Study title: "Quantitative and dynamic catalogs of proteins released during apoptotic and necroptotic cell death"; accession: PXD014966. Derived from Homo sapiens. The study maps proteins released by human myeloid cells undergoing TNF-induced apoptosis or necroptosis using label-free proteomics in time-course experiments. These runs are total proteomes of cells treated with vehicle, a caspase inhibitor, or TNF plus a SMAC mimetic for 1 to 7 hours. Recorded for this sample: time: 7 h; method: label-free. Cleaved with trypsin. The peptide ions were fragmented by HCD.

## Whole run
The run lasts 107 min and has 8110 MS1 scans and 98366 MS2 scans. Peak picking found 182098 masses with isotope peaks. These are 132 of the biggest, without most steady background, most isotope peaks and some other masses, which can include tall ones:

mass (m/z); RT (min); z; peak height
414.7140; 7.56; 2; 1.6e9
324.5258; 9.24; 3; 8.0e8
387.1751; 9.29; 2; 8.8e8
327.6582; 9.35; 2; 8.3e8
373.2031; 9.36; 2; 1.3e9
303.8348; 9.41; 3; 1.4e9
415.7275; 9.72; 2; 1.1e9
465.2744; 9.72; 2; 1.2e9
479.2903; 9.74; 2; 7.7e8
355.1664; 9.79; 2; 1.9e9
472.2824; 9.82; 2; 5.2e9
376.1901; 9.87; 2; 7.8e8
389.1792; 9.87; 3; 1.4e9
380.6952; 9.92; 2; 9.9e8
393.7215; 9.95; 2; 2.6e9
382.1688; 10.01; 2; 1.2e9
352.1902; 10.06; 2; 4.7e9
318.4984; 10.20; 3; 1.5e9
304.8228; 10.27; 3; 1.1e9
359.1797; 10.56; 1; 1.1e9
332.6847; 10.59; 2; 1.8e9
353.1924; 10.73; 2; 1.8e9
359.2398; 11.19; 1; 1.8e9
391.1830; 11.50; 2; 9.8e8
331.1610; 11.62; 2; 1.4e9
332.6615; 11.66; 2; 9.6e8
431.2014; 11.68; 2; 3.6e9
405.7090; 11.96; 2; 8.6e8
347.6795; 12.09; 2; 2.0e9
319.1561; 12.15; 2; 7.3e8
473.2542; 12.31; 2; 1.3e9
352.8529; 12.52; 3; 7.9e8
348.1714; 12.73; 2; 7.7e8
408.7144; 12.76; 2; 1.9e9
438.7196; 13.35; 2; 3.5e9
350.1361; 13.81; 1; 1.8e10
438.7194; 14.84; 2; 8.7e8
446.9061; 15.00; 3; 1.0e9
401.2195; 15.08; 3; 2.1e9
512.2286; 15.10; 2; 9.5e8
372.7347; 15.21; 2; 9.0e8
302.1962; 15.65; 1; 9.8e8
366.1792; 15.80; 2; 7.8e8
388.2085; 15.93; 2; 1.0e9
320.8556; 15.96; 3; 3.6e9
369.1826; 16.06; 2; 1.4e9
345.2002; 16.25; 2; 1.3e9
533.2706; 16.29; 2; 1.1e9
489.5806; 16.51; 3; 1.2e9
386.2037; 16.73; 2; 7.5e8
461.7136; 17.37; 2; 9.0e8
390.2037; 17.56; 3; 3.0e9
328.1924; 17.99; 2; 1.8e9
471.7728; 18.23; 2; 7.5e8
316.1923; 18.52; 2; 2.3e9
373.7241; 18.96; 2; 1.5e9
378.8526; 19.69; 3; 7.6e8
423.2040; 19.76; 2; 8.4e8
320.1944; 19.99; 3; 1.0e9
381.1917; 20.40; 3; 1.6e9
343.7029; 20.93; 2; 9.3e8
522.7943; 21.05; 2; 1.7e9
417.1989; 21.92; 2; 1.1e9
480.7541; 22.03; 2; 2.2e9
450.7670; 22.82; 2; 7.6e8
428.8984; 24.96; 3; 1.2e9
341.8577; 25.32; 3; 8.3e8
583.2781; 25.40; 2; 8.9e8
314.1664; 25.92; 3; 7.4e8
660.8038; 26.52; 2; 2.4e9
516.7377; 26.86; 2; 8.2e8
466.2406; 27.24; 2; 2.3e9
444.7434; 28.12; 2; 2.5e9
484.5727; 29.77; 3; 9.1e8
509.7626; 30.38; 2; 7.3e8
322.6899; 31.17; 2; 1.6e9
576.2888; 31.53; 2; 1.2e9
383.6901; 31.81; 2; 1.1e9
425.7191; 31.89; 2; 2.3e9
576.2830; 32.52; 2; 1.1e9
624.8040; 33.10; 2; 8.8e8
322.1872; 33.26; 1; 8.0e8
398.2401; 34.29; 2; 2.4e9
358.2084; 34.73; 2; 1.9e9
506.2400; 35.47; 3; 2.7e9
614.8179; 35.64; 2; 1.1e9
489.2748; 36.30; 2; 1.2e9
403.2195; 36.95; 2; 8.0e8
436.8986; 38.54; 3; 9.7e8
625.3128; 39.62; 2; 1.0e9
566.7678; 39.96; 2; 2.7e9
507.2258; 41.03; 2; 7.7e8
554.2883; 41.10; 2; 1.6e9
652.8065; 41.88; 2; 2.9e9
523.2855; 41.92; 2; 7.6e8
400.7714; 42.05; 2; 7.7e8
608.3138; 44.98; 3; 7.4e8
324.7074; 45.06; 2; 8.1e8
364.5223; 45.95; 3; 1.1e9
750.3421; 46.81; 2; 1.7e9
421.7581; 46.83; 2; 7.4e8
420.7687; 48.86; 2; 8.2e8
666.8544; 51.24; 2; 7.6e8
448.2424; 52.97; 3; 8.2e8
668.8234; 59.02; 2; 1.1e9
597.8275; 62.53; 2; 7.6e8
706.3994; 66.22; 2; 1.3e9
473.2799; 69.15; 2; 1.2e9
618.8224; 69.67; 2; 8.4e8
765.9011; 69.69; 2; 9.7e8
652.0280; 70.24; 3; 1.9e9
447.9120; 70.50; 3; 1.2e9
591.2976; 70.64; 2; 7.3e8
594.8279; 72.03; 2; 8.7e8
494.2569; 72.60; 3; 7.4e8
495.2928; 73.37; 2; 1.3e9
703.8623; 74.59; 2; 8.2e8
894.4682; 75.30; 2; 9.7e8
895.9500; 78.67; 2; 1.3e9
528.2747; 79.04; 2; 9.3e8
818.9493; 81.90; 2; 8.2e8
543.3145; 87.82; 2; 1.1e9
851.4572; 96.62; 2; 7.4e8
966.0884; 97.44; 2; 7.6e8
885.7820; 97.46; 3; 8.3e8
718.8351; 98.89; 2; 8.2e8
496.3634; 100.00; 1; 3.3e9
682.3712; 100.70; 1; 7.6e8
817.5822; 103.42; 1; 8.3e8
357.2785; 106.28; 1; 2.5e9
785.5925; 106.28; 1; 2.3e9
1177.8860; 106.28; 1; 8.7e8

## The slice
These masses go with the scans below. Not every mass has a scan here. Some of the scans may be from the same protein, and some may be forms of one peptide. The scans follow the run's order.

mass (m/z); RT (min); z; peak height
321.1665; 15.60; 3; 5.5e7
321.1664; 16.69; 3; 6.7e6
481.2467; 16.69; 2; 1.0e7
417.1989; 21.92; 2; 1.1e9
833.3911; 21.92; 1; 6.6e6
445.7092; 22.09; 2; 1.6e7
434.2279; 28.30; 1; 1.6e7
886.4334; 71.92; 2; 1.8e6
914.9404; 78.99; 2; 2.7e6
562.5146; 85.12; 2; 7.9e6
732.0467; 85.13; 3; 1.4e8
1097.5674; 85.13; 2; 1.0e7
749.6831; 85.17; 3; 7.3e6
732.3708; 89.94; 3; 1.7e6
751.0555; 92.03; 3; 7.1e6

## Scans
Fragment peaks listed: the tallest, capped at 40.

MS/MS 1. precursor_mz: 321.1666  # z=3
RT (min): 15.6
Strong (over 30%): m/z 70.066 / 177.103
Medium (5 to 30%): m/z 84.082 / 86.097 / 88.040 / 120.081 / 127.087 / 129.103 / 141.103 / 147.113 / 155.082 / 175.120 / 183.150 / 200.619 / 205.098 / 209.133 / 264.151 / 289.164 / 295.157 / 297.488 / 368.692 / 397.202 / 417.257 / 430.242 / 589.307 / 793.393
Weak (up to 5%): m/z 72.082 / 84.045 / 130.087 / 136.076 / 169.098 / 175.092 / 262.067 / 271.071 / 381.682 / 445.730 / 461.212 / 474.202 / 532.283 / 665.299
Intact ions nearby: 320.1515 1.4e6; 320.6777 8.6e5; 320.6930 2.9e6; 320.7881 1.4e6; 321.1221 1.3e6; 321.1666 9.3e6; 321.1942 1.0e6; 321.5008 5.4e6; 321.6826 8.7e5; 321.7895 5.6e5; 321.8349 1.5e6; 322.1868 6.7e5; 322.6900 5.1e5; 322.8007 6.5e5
Candidate sequences:
1. APGFGDNRK (confident, 99%)
Fragment matches:
* 147.11 = y1
* 417.26 = y3
* 209.13 = y3^2
* 532.28 = y4
* 589.31 = y5
* 295.16 = y5^2
* 368.69 = y6^2
* 793.39 = y7
* 397.20 = y7^2
* 445.73 = y8^2
* 297.49 = y8^3
* 169.10 = b2
* 129.10 = y1-H2O
* 130.09 = y1-NH3
* 200.62 = y3-NH3^2
* 141.10 = a2
* 127.09 = internal PG-CO
* 155.08 = internal PG
* 177.10 = internal GF-CO
* 205.10 = internal GF
* 474.20 = internal PGFGD
* 70.07 = imm(P)
* 84.08 = imm(K-NH3)
* 88.04 = imm(D)
* 120.08 = imm(F)

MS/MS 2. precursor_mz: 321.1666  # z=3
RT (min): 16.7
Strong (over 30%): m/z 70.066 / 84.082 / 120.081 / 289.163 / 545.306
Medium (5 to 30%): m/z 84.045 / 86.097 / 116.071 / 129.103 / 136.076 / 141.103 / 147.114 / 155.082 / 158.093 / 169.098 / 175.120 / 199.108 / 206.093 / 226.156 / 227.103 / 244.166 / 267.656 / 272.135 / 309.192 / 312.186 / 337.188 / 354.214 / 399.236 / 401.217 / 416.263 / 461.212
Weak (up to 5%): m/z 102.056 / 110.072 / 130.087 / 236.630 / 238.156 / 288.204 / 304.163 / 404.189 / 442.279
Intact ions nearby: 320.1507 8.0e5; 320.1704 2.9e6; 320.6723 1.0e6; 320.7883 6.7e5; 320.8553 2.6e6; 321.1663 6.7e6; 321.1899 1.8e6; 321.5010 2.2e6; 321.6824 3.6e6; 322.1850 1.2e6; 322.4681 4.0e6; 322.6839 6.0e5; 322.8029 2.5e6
Candidate sequences:
1. KAPGFGDNR (confident, 99%)
Fragment matches:
* 175.12 = y1
* 289.16 = y2
* 404.19 = y3
* 461.21 = y4
* 354.21 = b4
* 158.09 = y1-NH3
* 272.14 = y2-NH3
* 337.19 = b4-NH3
* 169.10 = b4-NH3^2
* 155.08 = internal PG
* 70.07 = imm(P)
* 84.08 = imm(K-NH3)
* 120.08 = imm(F)

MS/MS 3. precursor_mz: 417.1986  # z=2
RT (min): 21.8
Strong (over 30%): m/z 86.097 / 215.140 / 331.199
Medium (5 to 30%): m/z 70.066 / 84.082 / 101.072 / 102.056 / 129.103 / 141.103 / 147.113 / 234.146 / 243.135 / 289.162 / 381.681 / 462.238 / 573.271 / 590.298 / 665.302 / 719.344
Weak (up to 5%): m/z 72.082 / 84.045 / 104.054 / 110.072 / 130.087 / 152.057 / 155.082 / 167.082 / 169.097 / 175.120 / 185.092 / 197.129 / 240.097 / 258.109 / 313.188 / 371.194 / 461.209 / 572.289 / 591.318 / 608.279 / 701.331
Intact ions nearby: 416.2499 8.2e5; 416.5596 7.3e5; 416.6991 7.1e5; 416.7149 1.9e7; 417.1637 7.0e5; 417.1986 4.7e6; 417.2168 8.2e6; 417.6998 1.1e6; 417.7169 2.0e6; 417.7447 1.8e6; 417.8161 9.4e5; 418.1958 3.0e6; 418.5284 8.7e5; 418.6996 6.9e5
Against scan 1, the neutral mass is about 128.10 Da lighter. Recurring here: scan 1's b2. Moved by the same mass, divided by the ion's charge: scan 1's y3 to 289.16 (y2 here), y5 to 461.21 (y4 here), y7 to 665.30 (y6 here), y8^2 to 381.68 (y7^2 here).
Candidate sequences:
1. APGFGDNR (confident, 99%)
Fragment matches:
* 175.12 = y1
* 289.16 = y2
* 461.21 = y4
* 608.28 = y5
* 665.30 = y6
* 381.68 = y7^2
* 169.10 = b2
* 141.10 = a2
* 70.07 = imm(P)
Probably mixed in: LEQMPSK, charge 2, m/z 416.71; its peaks: y1 147.11, y2 234.15, b2 243.14, y3 331.20, b3 371.19, y4 462.24, y5 590.30, y6 719.34

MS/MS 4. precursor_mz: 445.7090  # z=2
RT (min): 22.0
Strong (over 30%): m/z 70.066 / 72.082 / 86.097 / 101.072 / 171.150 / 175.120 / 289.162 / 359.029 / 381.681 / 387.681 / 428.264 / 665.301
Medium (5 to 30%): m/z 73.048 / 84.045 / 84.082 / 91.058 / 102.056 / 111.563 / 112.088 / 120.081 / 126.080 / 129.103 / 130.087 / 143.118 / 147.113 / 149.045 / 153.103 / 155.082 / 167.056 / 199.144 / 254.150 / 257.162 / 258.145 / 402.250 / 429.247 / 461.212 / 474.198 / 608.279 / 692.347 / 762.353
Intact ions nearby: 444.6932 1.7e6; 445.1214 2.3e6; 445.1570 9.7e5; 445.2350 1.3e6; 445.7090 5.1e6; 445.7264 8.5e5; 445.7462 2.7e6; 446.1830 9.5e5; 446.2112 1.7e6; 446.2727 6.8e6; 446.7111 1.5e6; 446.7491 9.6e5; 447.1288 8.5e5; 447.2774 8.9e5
Compared with scan 3, this peptide measures about 57.02 Da heavier. Recurring here: scan 3's y1, y2, y4, y5, y6 and y7^2.
Candidate sequences:
1. (cam)-APGFGDNR (probable, 85%)
Fragment matches:
* 175.12 = y1
* 289.16 = y2
* 461.21 = y4
* 608.28 = y5
* 665.30 = y6
* 762.35 = y7
* 381.68 = y7^2
* 101.07 = a1
* 474.20 = internal PGFGD
* 70.07 = imm(P)
* 112.09 = imm(R-NH3)
* 120.08 = imm(F)

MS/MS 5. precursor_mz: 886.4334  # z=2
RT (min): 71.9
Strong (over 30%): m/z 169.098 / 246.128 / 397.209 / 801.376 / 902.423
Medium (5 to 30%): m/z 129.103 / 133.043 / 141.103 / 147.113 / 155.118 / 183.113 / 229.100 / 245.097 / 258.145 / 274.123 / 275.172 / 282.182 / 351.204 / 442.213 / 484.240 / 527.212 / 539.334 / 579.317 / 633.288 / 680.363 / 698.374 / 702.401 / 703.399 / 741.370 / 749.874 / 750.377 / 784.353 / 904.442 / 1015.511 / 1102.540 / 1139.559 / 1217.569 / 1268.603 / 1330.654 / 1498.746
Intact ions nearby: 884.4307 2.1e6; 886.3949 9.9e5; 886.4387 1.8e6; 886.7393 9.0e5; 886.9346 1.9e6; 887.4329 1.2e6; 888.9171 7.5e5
Candidate sequences:
1. C(cam)IPALDSLTPANEDQK (confident, 99%)
Fragment matches:
* 147.11 = y1
* 275.17 = y2
* 633.29 = y5
* 801.38 = y7
* 902.42 = y8
* 1015.51 = y9
* 1102.54 = y10
* 1217.57 = y11
* 1330.65 = y12
* 1498.75 = y14
* 749.87 = y14^2
* 274.12 = b2
* 442.21 = b4
* 129.10 = y1-H2O
* 258.15 = y2-NH3
* 784.35 = y7-NH3
* 133.04 = a1
* 246.13 = a2
* 141.10 = internal PA-CO
* 169.10 = internal PA
* 282.18 = internal IPA
* 397.21 = internal PALD
* 484.24 = internal PALDS
* 527.21 = internal PANED
* 750.38 = y14^2 M+1

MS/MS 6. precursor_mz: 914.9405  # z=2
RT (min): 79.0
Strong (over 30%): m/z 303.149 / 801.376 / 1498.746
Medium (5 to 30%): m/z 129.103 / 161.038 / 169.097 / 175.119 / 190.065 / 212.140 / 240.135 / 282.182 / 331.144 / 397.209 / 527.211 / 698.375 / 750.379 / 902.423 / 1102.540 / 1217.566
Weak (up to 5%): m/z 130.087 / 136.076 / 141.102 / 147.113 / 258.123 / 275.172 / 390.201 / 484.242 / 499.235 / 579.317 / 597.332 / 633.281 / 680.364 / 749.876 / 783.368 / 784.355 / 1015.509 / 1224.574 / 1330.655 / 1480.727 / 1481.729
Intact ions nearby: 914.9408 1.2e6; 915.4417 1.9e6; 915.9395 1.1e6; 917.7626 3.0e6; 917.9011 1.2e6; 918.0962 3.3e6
Candidate sequences:
1. (cam)-C(cam)IPALDSLTPANEDQK (possible, 50%)
Fragment matches:
* 147.11 = y1
* 275.17 = y2
* 390.20 = y3
* 633.28 = y5
* 801.38 = y7
* 902.42 = y8
* 1015.51 = y9
* 1102.54 = y10
* 1217.57 = y11
* 1330.66 = y12
* 1498.75 = y14
* 749.88 = y14^2
* 331.14 = b2
* 499.24 = b4
* 129.10 = y1-H2O
* 130.09 = y1-NH3
* 783.37 = y7-H2O
* 784.36 = y7-NH3
* 1480.73 = y14-H2O
* 1481.73 = y14-NH3
* 190.07 = a1
* 303.15 = a2
* 141.10 = internal PA-CO
* 169.10 = internal PA
* 282.18 = internal IPA
* 397.21 = internal PALD
* 484.24 = internal PALDS
* 527.21 = internal PANED
* 750.38 = y14^2 M+1

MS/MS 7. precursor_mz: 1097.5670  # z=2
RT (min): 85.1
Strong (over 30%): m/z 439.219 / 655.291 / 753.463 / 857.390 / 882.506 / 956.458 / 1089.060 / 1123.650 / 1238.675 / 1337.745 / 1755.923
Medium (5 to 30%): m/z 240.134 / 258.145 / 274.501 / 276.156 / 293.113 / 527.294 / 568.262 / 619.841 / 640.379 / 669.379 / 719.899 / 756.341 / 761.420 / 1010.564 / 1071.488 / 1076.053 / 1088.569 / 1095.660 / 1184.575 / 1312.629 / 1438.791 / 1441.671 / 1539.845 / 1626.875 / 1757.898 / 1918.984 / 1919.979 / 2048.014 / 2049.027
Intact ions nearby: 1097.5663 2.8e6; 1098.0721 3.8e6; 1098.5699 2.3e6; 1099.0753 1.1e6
Candidate sequences:
1. RIQEIIEQLDVTTSEYEK (confident, 99%)
Fragment matches:
* 276.16 = y2
* 439.22 = y3
* 568.26 = y4
* 655.29 = y5
* 756.34 = y6
* 857.39 = y7
* 956.46 = y8
* 1071.49 = y9
* 1184.58 = y10
* 1312.63 = y11
* 1441.67 = y12
* 527.29 = b4
* 640.38 = b5
* 753.46 = b6
* 882.51 = b7
* 1010.56 = b8
* 1123.65 = b9
* 1238.68 = b10
* 619.84 = b10^2
* 1337.75 = b11
* 669.38 = b11^2
* 1438.79 = b12
* 719.90 = b12^2
* 1539.85 = b13
* 1626.88 = b14
* 1755.92 = b15
* 1918.98 = b16
* 2048.01 = b17
* 258.15 = y2-H2O
* 761.42 = b13-H2O^2
* 1095.66 = a9
* 1088.57 = precursor-H2O^2
* 1089.06 = precursor-NH3^2
* 293.11 = internal EY
* 1919.98 = b16 M+1
* 2049.03 = b17 M+1

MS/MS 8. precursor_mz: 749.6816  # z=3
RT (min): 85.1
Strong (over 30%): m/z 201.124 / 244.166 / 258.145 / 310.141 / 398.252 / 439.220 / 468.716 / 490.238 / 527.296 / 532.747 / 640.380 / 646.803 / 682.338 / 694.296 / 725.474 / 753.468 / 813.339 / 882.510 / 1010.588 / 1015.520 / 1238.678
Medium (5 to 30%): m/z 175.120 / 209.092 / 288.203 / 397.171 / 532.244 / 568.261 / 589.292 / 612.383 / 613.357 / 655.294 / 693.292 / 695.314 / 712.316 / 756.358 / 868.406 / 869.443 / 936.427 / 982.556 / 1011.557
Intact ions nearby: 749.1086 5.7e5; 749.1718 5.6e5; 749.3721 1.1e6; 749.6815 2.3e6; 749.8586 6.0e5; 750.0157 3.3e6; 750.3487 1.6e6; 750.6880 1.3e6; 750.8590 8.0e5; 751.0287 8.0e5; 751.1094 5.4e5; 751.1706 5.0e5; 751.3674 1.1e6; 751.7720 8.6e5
Candidate sequences:
1. RIQEIIEQLDVTTSEYEK with an iron(III) ion in place of three protons (+52.911 Da) (unlocalised) (possible, 40%)
Fragment matches:
* 439.22 = y3
* 568.26 = y4
* 655.29 = y5
* 398.25 = b3
* 527.30 = b4
* 640.38 = b5
* 753.47 = b6
* 532.24 = b8^2
* 258.15 = y2-H2O
* 612.38 = a5
* 725.47 = a6

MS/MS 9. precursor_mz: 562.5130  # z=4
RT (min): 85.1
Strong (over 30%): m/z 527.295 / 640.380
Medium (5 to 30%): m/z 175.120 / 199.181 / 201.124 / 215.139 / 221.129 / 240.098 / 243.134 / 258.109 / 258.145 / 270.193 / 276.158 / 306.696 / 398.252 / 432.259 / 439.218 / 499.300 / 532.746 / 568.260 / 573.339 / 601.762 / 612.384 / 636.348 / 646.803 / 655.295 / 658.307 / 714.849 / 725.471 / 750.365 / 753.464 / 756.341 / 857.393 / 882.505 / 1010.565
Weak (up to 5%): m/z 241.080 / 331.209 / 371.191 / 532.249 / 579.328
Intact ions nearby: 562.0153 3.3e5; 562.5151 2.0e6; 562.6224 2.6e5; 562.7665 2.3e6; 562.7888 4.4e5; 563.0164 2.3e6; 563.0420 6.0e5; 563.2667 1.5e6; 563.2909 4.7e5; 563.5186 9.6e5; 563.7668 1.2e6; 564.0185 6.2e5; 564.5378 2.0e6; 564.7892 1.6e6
Against scan 7, the neutral mass is about 52.90 Da heavier. The peaks in common include scan 7's b5, b6, y2, y3, y4, y5, y6 and y7.
Candidate sequences:
1. RIQEIIEQLDVTTSEYEK + an iron(III) ion in place of three protons (+52.911 Da) (site open) (probable, 90%)
Fragment matches:
* 276.16 = y2
* 439.22 = y3
* 568.26 = y4
* 655.30 = y5
* 756.34 = y6
* 857.39 = y7
* 270.19 = b2
* 398.25 = b3
* 527.30 = b4
* 640.38 = b5
* 753.46 = b6
* 532.25 = b8^2
* 258.15 = y2-H2O
* 499.30 = a4
* 612.38 = a5
* 725.47 = a6
* 201.12 = internal VT
* 215.14 = internal EI-CO
* 240.10 = internal QE-H2O
* 243.13 = internal EI
* 258.11 = internal QE
* 371.19 = internal IQE

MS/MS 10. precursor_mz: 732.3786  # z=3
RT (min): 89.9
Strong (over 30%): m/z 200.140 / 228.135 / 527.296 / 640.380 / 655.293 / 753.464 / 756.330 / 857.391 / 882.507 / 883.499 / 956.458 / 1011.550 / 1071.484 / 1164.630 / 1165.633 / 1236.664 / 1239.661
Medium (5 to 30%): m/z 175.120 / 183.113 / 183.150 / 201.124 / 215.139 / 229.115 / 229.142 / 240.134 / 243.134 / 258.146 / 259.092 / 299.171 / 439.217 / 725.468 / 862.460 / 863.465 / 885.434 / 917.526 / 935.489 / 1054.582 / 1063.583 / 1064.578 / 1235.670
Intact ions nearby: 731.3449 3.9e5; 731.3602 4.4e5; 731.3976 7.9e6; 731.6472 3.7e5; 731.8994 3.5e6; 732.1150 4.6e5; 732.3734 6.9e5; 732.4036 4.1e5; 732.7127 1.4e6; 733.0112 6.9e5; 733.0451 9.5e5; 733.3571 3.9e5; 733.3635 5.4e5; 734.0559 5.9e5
Compared with scan 7, this peptide measures about 0.99 Da heavier. The peaks in common include that scan's b5, b6, b7, y3, y5, y7, y8 and y9. Moved by the same mass: that scan's b8 to 1011.55, b10 to 1239.66.
Candidate sequences:
1. RIQEIIEQ(deam)LDVTTSEYEK (probable, 90%)
Fragment matches:
* 439.22 = y3
* 655.29 = y5
* 857.39 = y7
* 956.46 = y8
* 1071.48 = y9
* 527.30 = b4
* 640.38 = b5
* 753.46 = b6
* 882.51 = b7
* 1011.55 = b8
* 1239.66 = b10
* 258.15 = y2-H2O
* 725.47 = a6
* 183.11 = internal VT-H2O
* 201.12 = internal VT
* 215.14 = internal EI-CO
* 243.13 = internal EI
* 259.09 = internal EQ(deam)

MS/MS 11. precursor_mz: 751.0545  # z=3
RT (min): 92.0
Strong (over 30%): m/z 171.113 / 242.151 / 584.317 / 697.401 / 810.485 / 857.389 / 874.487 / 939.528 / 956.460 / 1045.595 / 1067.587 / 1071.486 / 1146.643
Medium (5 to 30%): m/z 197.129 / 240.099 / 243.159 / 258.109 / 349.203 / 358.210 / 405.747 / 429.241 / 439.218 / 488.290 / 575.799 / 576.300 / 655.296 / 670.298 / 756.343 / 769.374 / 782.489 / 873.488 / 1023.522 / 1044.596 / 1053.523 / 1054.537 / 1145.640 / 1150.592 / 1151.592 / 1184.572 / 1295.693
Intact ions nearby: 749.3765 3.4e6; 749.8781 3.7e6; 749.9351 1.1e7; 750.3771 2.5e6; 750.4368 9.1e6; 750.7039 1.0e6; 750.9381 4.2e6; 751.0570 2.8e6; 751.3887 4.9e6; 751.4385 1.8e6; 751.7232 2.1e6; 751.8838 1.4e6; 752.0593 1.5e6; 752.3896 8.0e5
Against scan 7, this peptide measures about 57.02 Da heavier. The peaks in common include scan 7's y3, y5, y6, y7, y8, y9 and y10. Moved by the same mass: scan 7's b4 to 584.32, b5 to 697.40, b6 to 810.49, b7 to 939.53, b8 to 1067.59.
Candidate sequences:
1. (cam)-RIQEIIEQLDVTTSEYEK (likely, 65%)
Fragment matches:
* 439.22 = y3
* 655.30 = y5
* 756.34 = y6
* 857.39 = y7
* 956.46 = y8
* 1071.49 = y9
* 1184.57 = y10
* 584.32 = b4
* 697.40 = b5
* 349.20 = b5^2
* 810.49 = b6
* 405.75 = b6^2
* 939.53 = b7
* 1067.59 = b8
* 1295.69 = b10
* 769.37 = y13-NH3^2
* 782.49 = a6
* 240.10 = internal QE-H2O
* 242.15 = internal IQ
* 258.11 = internal QE

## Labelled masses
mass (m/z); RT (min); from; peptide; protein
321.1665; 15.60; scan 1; APGFGDNRK; HSPD1
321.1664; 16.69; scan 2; KAPGFGDNR; HSPD1
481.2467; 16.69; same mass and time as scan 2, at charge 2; KAPGFGDNR; HSPD1
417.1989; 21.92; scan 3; APGFGDNR; HSPD1
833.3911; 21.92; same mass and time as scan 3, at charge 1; APGFGDNR; HSPD1
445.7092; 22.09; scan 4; (cam)-APGFGDNR; HSPD1
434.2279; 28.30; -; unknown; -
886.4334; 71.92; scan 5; C(cam)IPALDSLTPANEDQK; HSPD1
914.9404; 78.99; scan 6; (cam)-C(cam)IPALDSLTPANEDQK (only a guess); HSPD1, if the peptide is right
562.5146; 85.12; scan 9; RIQEIIEQLDVTTSEYEK with an iron(III) ion in place of three protons (+52.911 Da) (unlocalised); HSPD1
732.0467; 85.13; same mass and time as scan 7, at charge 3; RIQEIIEQLDVTTSEYEK; HSPD1
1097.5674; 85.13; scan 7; RIQEIIEQLDVTTSEYEK; HSPD1
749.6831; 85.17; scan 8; RIQEIIEQLDVTTSEYEK and an iron(III) ion in place of three protons (+52.911 Da), position not fixed by the fragments (only a guess); HSPD1, if the peptide is right
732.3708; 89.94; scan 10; RIQEIIEQ(deam)LDVTTSEYEK; HSPD1
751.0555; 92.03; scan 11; (cam)-RIQEIIEQLDVTTSEYEK (uncertain); HSPD1, if the peptide is right

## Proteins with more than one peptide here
- Scans 1, 2, 3, 4, 5, 7, 9 and 10: 5 peptides of 60 kDa heat shock protein, mitochondrial (HSPD1, P10809). These scans cover residues 301-310, 370-387 and 447-462 of its 573 residues. Scans 6, 8 and 11 may belong here too.